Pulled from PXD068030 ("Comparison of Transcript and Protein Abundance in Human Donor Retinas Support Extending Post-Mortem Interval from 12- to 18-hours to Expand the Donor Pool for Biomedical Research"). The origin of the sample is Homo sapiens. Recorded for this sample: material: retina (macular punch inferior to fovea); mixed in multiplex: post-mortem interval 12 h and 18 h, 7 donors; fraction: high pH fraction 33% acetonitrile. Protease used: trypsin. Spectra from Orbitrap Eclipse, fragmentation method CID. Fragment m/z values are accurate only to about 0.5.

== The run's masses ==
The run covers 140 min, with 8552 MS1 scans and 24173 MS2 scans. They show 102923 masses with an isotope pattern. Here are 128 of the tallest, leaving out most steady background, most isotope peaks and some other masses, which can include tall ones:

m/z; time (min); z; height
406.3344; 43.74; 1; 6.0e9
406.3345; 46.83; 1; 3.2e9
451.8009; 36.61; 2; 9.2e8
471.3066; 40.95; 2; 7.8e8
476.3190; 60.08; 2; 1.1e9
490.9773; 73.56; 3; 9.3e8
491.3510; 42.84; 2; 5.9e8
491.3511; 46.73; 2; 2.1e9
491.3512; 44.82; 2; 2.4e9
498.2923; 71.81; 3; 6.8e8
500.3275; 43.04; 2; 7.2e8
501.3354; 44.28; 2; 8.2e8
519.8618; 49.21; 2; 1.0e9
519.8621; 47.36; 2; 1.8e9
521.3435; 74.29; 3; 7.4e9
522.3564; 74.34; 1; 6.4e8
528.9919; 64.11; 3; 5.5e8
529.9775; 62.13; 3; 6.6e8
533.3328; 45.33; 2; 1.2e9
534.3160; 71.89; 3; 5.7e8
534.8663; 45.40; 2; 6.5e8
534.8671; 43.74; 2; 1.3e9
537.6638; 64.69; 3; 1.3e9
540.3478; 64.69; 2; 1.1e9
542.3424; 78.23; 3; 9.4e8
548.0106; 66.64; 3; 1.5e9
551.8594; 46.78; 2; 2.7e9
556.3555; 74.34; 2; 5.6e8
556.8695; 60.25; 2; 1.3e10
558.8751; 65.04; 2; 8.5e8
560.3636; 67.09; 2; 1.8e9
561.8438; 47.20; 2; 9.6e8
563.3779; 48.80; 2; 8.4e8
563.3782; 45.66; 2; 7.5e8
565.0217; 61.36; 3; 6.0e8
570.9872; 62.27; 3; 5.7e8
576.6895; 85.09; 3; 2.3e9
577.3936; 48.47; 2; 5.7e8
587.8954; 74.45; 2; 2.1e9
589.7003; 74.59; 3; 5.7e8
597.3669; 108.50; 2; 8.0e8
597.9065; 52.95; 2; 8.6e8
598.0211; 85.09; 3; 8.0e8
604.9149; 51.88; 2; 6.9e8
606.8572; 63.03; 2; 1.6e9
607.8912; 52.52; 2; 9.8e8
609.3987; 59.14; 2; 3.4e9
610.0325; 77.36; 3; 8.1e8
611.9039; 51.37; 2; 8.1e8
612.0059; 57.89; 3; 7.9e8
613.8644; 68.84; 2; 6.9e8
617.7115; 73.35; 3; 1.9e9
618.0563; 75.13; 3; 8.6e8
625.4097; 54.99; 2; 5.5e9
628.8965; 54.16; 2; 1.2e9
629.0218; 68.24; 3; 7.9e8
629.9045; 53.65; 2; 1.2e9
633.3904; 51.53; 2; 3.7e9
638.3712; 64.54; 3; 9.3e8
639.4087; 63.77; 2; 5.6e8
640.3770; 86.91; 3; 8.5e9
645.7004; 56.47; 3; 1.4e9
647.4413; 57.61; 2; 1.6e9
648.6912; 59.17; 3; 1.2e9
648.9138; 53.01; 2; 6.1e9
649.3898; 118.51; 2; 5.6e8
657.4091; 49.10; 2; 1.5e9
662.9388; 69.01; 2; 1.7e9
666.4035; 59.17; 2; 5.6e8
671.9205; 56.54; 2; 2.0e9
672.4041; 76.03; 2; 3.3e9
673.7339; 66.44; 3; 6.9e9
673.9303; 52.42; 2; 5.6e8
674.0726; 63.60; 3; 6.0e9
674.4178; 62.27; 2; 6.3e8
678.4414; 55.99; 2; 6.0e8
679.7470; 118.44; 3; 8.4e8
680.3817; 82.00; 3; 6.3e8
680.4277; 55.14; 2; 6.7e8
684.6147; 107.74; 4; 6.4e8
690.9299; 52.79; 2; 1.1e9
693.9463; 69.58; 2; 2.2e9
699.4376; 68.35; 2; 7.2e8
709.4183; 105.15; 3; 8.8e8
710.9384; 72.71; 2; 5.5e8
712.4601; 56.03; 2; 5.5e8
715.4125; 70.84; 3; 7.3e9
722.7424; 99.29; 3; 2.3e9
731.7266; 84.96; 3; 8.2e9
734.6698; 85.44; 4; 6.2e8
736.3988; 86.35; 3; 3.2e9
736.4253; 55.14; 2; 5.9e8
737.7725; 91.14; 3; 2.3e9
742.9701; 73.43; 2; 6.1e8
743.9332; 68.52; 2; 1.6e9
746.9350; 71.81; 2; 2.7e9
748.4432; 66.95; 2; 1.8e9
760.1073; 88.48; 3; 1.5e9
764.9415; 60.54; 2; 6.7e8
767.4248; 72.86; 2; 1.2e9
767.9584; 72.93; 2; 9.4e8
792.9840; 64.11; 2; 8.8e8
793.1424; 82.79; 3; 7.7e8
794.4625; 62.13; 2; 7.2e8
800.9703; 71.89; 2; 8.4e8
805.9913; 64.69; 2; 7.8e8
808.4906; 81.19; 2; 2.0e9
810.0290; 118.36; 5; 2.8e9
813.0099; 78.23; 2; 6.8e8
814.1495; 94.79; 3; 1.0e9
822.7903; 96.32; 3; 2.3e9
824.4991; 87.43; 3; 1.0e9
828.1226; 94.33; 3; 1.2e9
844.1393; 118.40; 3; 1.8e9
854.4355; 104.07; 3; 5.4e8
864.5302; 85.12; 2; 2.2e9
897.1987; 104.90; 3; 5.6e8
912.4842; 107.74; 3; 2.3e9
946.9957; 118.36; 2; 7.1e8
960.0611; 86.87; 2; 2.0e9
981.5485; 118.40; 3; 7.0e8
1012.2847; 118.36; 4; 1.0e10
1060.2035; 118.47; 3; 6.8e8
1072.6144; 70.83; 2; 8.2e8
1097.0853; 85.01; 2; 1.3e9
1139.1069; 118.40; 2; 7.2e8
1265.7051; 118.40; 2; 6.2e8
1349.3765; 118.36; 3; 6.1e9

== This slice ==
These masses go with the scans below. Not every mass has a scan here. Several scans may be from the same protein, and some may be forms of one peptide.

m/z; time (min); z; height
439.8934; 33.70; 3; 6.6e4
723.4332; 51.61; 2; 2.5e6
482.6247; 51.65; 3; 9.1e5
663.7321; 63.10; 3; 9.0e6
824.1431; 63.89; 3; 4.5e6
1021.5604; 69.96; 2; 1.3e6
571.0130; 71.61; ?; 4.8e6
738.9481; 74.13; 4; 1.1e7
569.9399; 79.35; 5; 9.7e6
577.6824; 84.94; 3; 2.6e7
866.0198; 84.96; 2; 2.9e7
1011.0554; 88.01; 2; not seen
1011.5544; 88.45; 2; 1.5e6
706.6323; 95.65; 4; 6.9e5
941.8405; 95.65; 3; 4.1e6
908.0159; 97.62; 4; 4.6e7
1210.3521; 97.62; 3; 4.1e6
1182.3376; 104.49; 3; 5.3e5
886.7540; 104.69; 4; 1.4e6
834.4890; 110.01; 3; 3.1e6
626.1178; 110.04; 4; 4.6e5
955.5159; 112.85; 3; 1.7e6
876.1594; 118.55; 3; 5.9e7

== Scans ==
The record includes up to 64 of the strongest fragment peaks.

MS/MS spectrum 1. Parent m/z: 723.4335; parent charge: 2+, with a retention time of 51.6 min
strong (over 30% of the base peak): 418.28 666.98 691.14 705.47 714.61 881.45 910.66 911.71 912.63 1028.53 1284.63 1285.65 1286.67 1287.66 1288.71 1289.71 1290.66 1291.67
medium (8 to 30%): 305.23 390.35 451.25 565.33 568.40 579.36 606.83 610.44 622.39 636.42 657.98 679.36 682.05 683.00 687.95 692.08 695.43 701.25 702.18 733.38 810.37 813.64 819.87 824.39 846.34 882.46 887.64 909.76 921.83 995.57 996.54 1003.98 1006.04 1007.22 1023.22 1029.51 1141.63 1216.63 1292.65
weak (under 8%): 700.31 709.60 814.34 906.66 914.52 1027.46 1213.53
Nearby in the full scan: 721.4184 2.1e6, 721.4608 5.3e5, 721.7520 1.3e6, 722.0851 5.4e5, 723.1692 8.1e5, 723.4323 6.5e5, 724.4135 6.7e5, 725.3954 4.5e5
Candidates, best first: {"[TMTpro]-LFGTSGQK[TMTpro]": "98%"}
Source protein: Epidermal growth factor receptor (EGFR, P00533)
Interpreted peaks:
390.35: a1+
418.28: b1+
451.25: y1+
565.33: b2+
579.36: y2+
622.39: b3+
636.42: y3+
695.43: a4+
714.61: prec-H2O++
810.37: b5+
824.39: y5+
881.45: y6+
882.46: y6+ isotope
995.57: b7+
996.54: b7+ isotope
1028.53: y7+
1029.51: y7+ isotope

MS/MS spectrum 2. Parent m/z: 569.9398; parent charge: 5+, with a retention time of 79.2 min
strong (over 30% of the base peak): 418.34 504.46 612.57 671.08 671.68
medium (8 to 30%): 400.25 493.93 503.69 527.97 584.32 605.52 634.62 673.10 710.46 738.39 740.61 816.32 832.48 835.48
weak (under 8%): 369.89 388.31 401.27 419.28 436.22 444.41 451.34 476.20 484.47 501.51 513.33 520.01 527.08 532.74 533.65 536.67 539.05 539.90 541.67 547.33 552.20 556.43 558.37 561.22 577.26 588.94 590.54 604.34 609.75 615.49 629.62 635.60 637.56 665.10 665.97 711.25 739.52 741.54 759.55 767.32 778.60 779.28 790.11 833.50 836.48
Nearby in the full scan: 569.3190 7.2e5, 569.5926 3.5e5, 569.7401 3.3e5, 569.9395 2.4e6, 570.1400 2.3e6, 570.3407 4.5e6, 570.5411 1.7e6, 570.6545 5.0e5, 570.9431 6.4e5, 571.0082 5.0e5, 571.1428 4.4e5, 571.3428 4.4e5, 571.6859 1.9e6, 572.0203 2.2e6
Candidates, best first: no reliable match

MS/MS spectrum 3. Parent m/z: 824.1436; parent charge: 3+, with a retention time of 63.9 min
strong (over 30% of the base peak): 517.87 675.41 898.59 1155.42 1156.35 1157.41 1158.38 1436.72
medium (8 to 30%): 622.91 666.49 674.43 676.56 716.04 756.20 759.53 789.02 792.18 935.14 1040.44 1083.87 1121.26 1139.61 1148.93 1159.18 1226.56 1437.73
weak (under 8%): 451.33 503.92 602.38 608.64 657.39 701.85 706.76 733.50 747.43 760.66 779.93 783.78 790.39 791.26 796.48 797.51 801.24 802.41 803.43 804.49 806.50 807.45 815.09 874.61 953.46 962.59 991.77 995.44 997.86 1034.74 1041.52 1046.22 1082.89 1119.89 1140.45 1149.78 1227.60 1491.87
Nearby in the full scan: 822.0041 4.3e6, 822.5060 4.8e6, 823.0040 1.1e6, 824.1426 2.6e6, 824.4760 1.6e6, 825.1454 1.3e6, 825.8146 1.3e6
Candidates, best first: {"[TMTpro]-PSLK[TMTpro]PLSVSYDQATSLR": "99%"}
Source protein: Carbonic anhydrase 2 (CA2, P00918)
Interpreted peaks:
517.87: b4++
602.38: b3+
622.91: b6++
657.39: y6-H2O+
666.49: b7++
675.41: y6+
676.56: y6+ isotope
716.04: b8++
759.53: b9++
790.39: y7+
898.59: b11++
935.14: y14++
953.46: y8+
962.59: b12++
991.77: y15++
1034.74: b4+
1040.44: y9+
1041.52: y9+ isotope
1139.61: y10+ or b16-H2O++
1148.93: b16++
1226.56: y11+
1227.60: y11+ isotope
1436.72: y13+
1437.73: y13+ isotope

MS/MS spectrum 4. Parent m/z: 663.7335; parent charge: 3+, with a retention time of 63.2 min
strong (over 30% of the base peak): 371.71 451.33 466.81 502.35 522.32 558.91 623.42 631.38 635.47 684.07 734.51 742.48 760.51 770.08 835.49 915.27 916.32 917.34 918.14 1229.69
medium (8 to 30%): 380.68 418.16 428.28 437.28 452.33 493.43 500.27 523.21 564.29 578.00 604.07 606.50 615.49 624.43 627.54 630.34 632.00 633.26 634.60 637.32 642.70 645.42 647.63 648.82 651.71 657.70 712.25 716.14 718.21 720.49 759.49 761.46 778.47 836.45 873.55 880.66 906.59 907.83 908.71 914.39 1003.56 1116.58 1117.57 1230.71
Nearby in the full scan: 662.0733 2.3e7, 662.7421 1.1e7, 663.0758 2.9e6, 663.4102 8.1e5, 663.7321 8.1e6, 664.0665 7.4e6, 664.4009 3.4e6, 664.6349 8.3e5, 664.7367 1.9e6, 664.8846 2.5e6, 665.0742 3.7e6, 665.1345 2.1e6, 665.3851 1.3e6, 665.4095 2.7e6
Candidates, best first: {"[TMTpro]-SLC[Carbamidomethyl]LGPALIHTAK[TMTpro]": "99%"}
Source protein: Succinate dehydrogenase cytochrome b560 subunit, mitochondrial (SDHC, Q99643)
Interpreted peaks:
437.28: y5++
451.33: y1+
452.33: y1+ isotope
466.81: b6++
493.43: b7-H2O++
502.35: b7++
522.32: y2+
523.21: y2+ isotope
558.91: b8++
578.00: y8++
606.50: y9++ or b9-H2O++
615.49: b9++
623.42: y3+
624.43: y3+ isotope
637.32: a3+
657.70: prec-H2O+++
684.07: b10++
734.51: b11++
760.51: y4+
761.46: y4+ isotope
770.08: b12++
778.47: b4+
835.49: b5+
836.45: b5+ isotope
873.55: y5+
1003.56: b7+
1116.58: b8+
1117.57: b8+ isotope
1229.69: b9+
1230.71: b9+ isotope

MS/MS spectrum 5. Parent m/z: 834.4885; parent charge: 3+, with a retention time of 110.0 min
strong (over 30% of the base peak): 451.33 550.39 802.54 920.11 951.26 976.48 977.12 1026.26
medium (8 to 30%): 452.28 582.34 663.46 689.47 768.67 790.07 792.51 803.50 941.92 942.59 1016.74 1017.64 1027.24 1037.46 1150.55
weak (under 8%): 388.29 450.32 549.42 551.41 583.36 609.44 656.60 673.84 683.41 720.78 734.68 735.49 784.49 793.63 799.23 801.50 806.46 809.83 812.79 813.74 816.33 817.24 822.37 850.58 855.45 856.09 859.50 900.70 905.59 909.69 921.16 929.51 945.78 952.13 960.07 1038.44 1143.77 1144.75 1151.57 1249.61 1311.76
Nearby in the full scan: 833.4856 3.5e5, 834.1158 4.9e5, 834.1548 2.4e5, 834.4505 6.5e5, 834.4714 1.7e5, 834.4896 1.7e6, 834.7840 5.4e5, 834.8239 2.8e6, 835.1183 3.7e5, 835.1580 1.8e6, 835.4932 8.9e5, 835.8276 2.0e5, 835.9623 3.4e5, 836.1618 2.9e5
Candidates, best first: {"[TMTpro]-SALLLPGNFESYLELVK[TMTpro]": "99%"}
Source protein: Succinate dehydrogenase cytochrome b560 subunit, mitochondrial (SDHC, Q99643)
Interpreted peaks:
451.33: y1+
452.28: y1+ isotope
550.39: y2+
551.41: y2+ isotope
609.44: b9++
663.46: y3+
673.84: b10++
689.47: b4+
784.49: b5-H2O+
790.07: b12-H2O++
792.51: y4+
793.63: y4+ isotope
802.54: b5+
803.50: b5+ isotope
850.58: y12++
855.45: b13++
905.59: y5+
920.11: b14++
976.48: b15++
1026.26: b16++

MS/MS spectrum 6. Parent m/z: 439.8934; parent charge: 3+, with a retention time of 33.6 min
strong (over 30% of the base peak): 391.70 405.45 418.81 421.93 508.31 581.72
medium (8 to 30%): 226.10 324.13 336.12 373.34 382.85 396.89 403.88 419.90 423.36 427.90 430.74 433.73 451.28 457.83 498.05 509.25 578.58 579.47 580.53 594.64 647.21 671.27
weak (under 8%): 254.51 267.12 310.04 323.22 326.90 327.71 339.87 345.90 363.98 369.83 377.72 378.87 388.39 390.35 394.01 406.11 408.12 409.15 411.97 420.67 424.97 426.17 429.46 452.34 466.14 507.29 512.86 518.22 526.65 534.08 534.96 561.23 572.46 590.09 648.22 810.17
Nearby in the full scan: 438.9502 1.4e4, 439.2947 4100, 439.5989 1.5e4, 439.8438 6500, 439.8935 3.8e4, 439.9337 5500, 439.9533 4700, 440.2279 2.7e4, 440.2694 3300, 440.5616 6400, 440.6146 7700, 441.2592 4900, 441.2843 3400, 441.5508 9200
Candidates, best first: {"[Acetyl]-SHHWGYGK[TMTpro]": "99%"}
Source protein: Carbonic anhydrase 2 (CA2, P00918)
Interpreted peaks:
226.10: y1++
267.12: b2+
324.13: b5++
336.12: y3++
396.89: y7+++ or b6-H2O++
405.45: b6++
451.28: y1+
452.34: y1+ isotope
457.83: y5++
508.31: y2+
509.25: y2+ isotope
594.64: y7++
647.21: b5+
648.22: b5+ isotope
671.27: y3+

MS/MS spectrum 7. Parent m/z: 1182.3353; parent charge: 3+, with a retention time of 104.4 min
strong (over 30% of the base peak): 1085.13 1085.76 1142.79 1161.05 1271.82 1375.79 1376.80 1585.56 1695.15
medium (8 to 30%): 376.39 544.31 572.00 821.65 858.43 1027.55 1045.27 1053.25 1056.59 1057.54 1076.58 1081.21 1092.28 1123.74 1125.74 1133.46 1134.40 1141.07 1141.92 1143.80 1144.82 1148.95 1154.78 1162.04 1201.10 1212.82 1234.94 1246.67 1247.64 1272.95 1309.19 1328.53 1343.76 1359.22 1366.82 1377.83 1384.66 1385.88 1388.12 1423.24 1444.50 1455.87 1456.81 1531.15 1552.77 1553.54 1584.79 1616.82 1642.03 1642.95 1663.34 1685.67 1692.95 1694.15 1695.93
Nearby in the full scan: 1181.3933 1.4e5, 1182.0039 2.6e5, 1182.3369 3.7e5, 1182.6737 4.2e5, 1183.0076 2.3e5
Candidates, best first: {"[TMTpro]-APALGGSFAGLEPM[Oxidation]GLLWALEPEK[TMTpro]PLVR isolated at M+1": "99%"}
Source protein: Acyl-coenzyme A thioesterase 1 (ACOT1, Q86TX2) (or a close relative)
Interpreted peaks:
376.39: b1+
544.31: b3+
572.00: y7++
821.65: y11++
858.43: b7+
1045.27: b18++
1076.58: b9+
1085.13: y16++
1125.74: y7-NH3+
1142.79: y7+
1143.80: y7+ isotope
1234.94: y19++
1246.67: b11+
1271.82: y8+
1272.95: y8+ isotope
1343.76: y21++
1366.82: y9-H2O+
1375.79: b12+
1376.80: b12+ isotope
1444.50: y24++
1455.87: y10+
1456.81: y10+ isotope
1531.15: b24++
1584.79: y27++
1642.03: y11+
1642.95: y11+ isotope
1685.67: b27++

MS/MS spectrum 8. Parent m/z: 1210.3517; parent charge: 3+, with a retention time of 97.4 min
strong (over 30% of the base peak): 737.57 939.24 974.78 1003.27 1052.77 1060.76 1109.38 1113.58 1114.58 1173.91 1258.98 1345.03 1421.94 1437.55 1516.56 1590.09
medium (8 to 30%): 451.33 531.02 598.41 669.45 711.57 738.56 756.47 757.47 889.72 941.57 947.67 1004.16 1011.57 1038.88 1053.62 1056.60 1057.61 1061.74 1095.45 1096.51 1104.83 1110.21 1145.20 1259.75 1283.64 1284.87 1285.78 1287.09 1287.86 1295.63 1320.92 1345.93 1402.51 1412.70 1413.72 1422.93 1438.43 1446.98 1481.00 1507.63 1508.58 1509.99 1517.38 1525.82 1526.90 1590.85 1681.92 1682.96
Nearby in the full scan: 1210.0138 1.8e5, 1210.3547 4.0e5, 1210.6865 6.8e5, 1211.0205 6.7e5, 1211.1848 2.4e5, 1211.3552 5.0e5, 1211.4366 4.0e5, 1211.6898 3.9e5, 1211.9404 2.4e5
Candidates, best first: {"[TMTpro]-K[TMTpro]PLLPYTPGSDVAGVIEAVGDNASAFK[TMTpro]": "99%"}
Source protein: Quinone oxidoreductase (CRYZ, Q08257)
Interpreted peaks:
451.33: y1+
531.02: b4++
598.41: y2+
669.45: y3+
711.57: b7++
737.57: b1+
738.56: b1+ isotope
756.47: y4+
757.47: y4+ isotope
889.72: b11++
939.24: b12++
941.57: y6+
947.67: b3+
974.78: b13++
1003.27: b14++
1052.77: b15++
1056.60: y7+
1057.61: y7+ isotope
1060.76: b4+
1061.74: b4+ isotope
1104.83: y20++
1109.38: b16++
1113.58: y8+
1114.58: y8+ isotope
1173.91: b17++
1258.98: b19++
1283.64: y10+
1320.92: b6+
1345.03: b21++
1412.70: y11+
1413.72: y11+ isotope
1421.94: b7+
1422.93: b7+ isotope
1437.55: b23++
1446.98: y26++
1481.00: b24++
1516.56: b25++
1525.82: y12+
1526.90: y12+ isotope
1590.09: b26++
1681.92: y14+
1682.96: y14+ isotope

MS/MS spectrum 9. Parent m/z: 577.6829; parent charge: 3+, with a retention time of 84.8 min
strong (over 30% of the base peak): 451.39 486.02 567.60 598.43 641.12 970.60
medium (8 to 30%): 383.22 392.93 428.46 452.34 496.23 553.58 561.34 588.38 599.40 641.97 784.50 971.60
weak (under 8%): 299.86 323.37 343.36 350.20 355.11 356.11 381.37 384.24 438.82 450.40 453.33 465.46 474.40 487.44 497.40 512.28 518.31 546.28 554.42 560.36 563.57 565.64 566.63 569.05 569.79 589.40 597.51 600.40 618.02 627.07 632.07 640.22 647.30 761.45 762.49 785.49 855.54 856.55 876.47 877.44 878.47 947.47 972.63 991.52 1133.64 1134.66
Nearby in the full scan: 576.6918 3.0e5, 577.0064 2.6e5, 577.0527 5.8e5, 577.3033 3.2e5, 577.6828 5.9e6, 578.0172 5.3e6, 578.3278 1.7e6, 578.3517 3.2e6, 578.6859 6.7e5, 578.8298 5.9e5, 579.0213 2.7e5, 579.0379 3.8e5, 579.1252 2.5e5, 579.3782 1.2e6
Candidates, best first: {"[TMTpro]-LGLPVADYFK[TMTpro]": "99%"}
Source protein: ERI1 exoribonuclease 3 (ERI3, O43414)
Interpreted peaks:
381.37: y3++
392.93: b5++
428.46: b6++
438.82: y4++
451.39: y1+
452.34: y1+ isotope
474.40: y5++
486.02: b7++
560.36: a3+
567.60: b8++
588.38: b3+
589.40: b3+ isotope
598.43: y2+
599.40: y2+ isotope
641.12: b9++
761.45: y3+
762.49: y3+ isotope
784.50: b5+
785.49: b5+ isotope
855.54: b6+
856.55: b6+ isotope
876.47: y4+
877.44: y4+ isotope
947.47: y5+
970.60: b7+
971.60: b7+ isotope
1133.64: b8+
1134.66: b8+ isotope

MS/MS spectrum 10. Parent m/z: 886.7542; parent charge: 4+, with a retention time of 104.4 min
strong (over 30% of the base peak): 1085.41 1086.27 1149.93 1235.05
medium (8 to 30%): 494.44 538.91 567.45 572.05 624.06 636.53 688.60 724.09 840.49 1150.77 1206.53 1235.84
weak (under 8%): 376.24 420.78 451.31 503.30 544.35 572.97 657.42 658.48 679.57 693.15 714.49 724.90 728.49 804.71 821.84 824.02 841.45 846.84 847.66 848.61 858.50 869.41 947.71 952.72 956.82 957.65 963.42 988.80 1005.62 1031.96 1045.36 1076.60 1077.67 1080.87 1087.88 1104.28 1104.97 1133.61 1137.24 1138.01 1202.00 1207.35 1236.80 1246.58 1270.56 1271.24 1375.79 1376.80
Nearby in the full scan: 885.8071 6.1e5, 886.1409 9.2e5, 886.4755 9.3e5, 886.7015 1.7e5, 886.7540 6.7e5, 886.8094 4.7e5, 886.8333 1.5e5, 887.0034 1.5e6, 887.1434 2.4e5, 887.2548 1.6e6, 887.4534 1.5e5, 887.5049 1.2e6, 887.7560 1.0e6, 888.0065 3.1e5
Candidates, best first: {"[TMTpro]-APALGGSFAGLEPM[Oxidation]GLLWALEPEK[TMTpro]PLVR": "99%"}
Source protein: Acyl-coenzyme A thioesterase 1 (ACOT1, Q86TX2) (or a close relative)
Interpreted peaks:
376.24: b1+
538.91: b9++
544.35: b3+
567.45: b10++
572.05: y7++
624.06: b11++
636.53: y8++ or y14-H2O+++
657.42: b4+
658.48: b4+ isotope
688.60: b12++
714.49: b5+
724.09: y16+++
840.49: b7-H2O+
841.45: b7-H2O+ isotope
858.50: b7+
1005.62: b8+
1076.60: b9+
1077.67: b9+ isotope
1085.41: y16++
1133.61: b10+
1137.24: b20++
1149.93: y17++
1206.53: y18++
1235.05: y19++
1246.58: b11+
1375.79: b12+
1376.80: b12+ isotope

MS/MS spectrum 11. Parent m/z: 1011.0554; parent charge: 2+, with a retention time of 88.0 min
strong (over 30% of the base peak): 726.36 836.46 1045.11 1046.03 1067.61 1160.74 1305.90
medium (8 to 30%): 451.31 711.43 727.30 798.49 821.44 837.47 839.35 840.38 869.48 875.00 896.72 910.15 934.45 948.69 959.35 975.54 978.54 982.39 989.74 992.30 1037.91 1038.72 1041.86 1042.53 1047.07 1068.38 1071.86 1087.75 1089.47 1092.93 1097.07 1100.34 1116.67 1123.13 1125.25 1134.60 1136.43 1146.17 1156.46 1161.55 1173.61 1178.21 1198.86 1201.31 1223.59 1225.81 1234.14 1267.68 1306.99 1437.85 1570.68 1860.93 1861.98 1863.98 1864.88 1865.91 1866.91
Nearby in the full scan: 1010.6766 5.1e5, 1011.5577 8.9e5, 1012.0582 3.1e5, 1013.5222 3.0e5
Candidates, best first: {"[TMTpro]-GGELC[Carbamidomethyl]LSMASFLK[TMTpro]": "90%"}
Source protein: Acyl-coenzyme A thioesterase 1 (ACOT1, Q86TX2) (or a close relative)
Interpreted peaks:
451.31: y1+
711.43: y3+
798.49: y4+
821.44: b5+
869.48: y5+
934.45: b6+
1087.75: y7+
1134.60: b8-H2O+
1223.59: b9+
1570.68: b12+

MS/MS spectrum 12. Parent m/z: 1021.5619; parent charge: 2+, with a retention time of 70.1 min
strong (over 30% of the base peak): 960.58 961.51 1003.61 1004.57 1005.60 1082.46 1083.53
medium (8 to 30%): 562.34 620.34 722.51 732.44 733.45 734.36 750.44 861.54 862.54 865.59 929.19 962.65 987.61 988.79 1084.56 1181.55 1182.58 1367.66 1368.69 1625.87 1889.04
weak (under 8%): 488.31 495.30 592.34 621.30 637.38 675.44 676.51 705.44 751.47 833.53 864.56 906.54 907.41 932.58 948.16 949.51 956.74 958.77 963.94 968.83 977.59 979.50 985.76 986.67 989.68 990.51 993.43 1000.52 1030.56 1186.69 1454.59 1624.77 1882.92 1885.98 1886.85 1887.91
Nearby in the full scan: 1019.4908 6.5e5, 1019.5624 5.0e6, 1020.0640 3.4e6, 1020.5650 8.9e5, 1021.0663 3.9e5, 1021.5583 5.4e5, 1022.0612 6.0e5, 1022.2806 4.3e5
Candidates, best first: {"[TMTpro]-LGSLWVPGGQGGSGNPVR": "90%"}
Source protein: Antigen peptide transporter 1 (TAP1, Q03518)
Interpreted peaks:
562.34: b3+
675.44: b4+
833.53: a5+
861.54: b5+
862.54: b5+ isotope
932.58: a6+
960.58: b6+
1082.46: y12+
1083.53: y12+ isotope
1181.55: y13+
1182.58: y13+ isotope
1367.66: y14+
1368.69: y14+ isotope
1624.77: y17+

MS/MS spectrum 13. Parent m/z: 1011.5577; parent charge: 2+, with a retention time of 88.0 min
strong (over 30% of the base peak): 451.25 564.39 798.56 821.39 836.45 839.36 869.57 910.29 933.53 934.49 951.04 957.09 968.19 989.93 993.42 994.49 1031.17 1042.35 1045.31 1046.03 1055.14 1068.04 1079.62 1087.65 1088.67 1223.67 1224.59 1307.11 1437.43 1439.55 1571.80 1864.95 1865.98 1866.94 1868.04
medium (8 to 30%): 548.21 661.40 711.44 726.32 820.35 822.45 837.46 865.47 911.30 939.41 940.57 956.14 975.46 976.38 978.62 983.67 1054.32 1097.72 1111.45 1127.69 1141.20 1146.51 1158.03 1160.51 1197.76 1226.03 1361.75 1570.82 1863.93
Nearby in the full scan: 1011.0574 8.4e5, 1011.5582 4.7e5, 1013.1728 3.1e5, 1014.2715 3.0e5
Candidates, best first: {"[TMTpro]-GGELC[Carbamidomethyl]LSMASFLK[TMTpro] isolated at M+1": "99%"}
Source protein: Acyl-coenzyme A thioesterase 1 (ACOT1, Q86TX2) (or a close relative)
Interpreted peaks:
451.25: y1+
548.21: b3+
564.39: y2+
661.40: b4+
711.44: y3+
798.56: y4+
821.39: b5+
822.45: b5+ isotope
869.57: y5+
934.49: b6+
983.67: y6-NH3+
1087.65: y7+
1088.67: y7+ isotope
1223.67: b9+
1224.59: b9+ isotope
1570.82: b12+

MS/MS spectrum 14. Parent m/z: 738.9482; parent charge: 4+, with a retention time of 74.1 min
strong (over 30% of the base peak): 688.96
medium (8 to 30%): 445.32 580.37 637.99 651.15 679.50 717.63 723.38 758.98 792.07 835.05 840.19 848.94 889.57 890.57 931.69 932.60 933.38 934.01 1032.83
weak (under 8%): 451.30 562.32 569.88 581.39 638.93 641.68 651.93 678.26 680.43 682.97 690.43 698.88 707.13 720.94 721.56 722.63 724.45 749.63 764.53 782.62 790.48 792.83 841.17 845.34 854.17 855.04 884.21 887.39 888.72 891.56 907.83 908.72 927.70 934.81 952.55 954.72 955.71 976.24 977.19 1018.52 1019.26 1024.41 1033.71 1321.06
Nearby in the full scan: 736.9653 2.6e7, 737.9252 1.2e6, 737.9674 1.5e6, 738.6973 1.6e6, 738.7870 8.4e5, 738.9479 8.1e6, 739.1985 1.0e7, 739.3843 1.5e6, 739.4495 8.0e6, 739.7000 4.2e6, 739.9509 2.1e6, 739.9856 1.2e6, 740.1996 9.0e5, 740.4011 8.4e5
Candidates, best first: {"[TMTpro]-LRNELQTDK[TMTpro]PFIPLVEK[TMTpro]": "99%"}
Source protein: Damage-control phosphatase ARMT1 (ARMT1, Q9H993)
Interpreted peaks:
445.32: y5++
451.30: y1+
562.32: y2-H2O+
580.37: y2+
581.39: y2+ isotope
637.99: b8++
651.15: b11+++
679.50: y3+
680.43: y3+ isotope
688.96: b12+++
758.98: b14+++
792.07: b15+++
835.05: b16+++
840.19: y9++
854.17: b9++
889.57: y5+
890.57: y5+ isotope
976.24: b11++
1032.83: b12++

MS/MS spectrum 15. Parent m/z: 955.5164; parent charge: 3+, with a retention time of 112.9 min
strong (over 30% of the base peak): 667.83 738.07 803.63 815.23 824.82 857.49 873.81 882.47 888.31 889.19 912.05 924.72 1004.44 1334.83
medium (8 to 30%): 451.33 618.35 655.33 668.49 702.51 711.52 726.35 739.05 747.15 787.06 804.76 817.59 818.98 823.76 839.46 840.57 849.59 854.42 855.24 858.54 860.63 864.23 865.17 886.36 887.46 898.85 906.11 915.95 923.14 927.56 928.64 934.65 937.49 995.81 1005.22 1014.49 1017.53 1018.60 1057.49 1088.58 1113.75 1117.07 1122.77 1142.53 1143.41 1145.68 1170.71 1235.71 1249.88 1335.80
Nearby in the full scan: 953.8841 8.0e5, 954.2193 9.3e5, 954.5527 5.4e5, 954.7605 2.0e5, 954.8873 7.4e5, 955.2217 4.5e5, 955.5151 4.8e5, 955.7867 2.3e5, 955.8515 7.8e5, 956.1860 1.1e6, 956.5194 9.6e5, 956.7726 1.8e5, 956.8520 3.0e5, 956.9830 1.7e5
Candidates, best first: {"[TMTpro]-LYQSNLVLVSAINGAC[Carbamidomethyl]PAGGC[Carbamidomethyl]LVAL": "90%"}
Source protein: Enoyl-CoA delta isomerase 1, mitochondrial (ECI1, P42126)
Interpreted peaks:
803.63: b12++
839.46: y9-H2O+
857.49: y9+
858.54: y9+ isotope
860.63: b13++
924.72: b15++
1004.44: b16++
1017.53: y10+
1018.60: y10+ isotope
1088.58: y11+
1117.07: b19++
1122.77: b7+
1145.68: y12+ or b20++
1235.71: b8+
1334.83: b9+
1335.80: b9+ isotope

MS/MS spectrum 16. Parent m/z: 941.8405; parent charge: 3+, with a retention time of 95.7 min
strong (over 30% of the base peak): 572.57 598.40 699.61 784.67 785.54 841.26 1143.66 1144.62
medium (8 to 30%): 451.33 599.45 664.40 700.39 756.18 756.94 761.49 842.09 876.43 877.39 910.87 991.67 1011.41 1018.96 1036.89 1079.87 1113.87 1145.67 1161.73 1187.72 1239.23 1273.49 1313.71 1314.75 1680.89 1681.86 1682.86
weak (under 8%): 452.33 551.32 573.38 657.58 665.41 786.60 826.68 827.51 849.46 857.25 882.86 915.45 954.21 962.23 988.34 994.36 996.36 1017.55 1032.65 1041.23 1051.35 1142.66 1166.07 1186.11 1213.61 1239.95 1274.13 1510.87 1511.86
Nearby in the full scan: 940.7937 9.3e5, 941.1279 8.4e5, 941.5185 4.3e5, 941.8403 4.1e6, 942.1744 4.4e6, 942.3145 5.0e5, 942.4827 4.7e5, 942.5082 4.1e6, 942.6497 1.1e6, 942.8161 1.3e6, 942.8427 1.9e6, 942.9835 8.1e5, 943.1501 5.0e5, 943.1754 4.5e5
Relative to scan 9, the neutral mass is about 1092.47 Da heavier. The peaks in common include scan 9's y1+, y2+ and y4+. Shifted by that mass, divided by the ion's charge: that scan's b3+ to 1680.89 (b12+ here), b8++ to 1113.87 (b17++ here).
Candidates, best first: {"[TMTpro]-VM[Oxidation]LPGQC[Carbamidomethyl]QYLGLPVADYFK[TMTpro]": "90%"}
Source protein: ERI1 exoribonuclease 3 (ERI3, O43414)
Interpreted peaks:
451.33: y1+
452.33: y1+ isotope
551.32: b2+
572.57: y7++
598.40: y2+
599.45: y2+ isotope
657.58: y9++
664.40: b3+
665.41: b3+ isotope
699.61: b9++
756.18: b10++
761.49: y3+ or b4+
784.67: b11++
841.26: b12++
876.43: y4+
1113.87: b17++
1143.66: y7+
1313.71: y9+
1510.87: b10+
1511.86: b10+ isotope
1680.89: b12+

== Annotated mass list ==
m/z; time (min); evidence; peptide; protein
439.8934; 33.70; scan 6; [Acetyl]-SHHWGYGK[TMTpro]; CA2
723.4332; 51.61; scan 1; [TMTpro]-LFGTSGQK[TMTpro]; EGFR
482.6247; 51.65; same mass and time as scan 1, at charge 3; [TMTpro]-LFGTSGQK[TMTpro]; EGFR
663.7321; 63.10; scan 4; [TMTpro]-SLC[Carbamidomethyl]LGPALIHTAK[TMTpro]; SDHC
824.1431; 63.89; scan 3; [TMTpro]-PSLK[TMTpro]PLSVSYDQATSLR; CA2
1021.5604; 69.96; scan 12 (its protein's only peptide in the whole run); [TMTpro]-LGSLWVPGGQGGSGNPVR; TAP1 (rests on one peptide)
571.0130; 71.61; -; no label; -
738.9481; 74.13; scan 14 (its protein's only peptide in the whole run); [TMTpro]-LRNELQTDK[TMTpro]PFIPLVEK[TMTpro]; ARMT1 (rests on one peptide)
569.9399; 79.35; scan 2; no label; -
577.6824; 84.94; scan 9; [TMTpro]-LGLPVADYFK[TMTpro]; ERI3
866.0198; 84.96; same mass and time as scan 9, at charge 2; [TMTpro]-LGLPVADYFK[TMTpro]; ERI3
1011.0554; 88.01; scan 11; [TMTpro]-GGELC[Carbamidomethyl]LSMASFLK[TMTpro]; ACOT1 (or a close relative)
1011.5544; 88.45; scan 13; [TMTpro]-GGELC[Carbamidomethyl]LSMASFLK[TMTpro] isolated at M+1; ACOT1 (or a close relative)
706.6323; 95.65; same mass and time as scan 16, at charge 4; [TMTpro]-VM[Oxidation]LPGQC[Carbamidomethyl]QYLGLPVADYFK[TMTpro]; ERI3
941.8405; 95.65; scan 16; [TMTpro]-VM[Oxidation]LPGQC[Carbamidomethyl]QYLGLPVADYFK[TMTpro]; ERI3
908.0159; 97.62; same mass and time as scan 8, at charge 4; [TMTpro]-K[TMTpro]PLLPYTPGSDVAGVIEAVGDNASAFK[TMTpro]; CRYZ
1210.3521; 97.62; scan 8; [TMTpro]-K[TMTpro]PLLPYTPGSDVAGVIEAVGDNASAFK[TMTpro]; CRYZ
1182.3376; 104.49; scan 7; [TMTpro]-APALGGSFAGLEPM[Oxidation]GLLWALEPEK[TMTpro]PLVR isolated at M+1; ACOT1 (or a close relative)
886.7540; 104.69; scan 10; [TMTpro]-APALGGSFAGLEPM[Oxidation]GLLWALEPEK[TMTpro]PLVR; ACOT1 (or a close relative)
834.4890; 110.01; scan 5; [TMTpro]-SALLLPGNFESYLELVK[TMTpro]; SDHC
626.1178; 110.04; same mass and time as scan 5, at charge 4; [TMTpro]-SALLLPGNFESYLELVK[TMTpro]; SDHC
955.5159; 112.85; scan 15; [TMTpro]-LYQSNLVLVSAINGAC[Carbamidomethyl]PAGGC[Carbamidomethyl]LVAL; ECI1
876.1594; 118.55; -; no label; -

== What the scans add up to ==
- Scans 3 and 6: 2 peptides of Carbonic anhydrase 2 (CA2, P00918). These scans cover residues 2-9 and 42-58 of its 260 residues.
- Scans 4 and 5: 2 peptides of Succinate dehydrogenase cytochrome b560 subunit, mitochondrial (SDHC, Q99643). These scans cover residues 88-117 of its 169 residues.
- Scans 7, 10, 11 and 13: 2 peptides of Acyl-coenzyme A thioesterase 1 (ACOT1, Q86TX2). These scans cover residues 65-92 and 234-246 of its 421 residues. Each could also come from a close relative.
- Scans 9 and 16: 2 peptides of ERI1 exoribonuclease 3 (ERI3, O43414). These scans cover residues 252-270 of its 337 residues.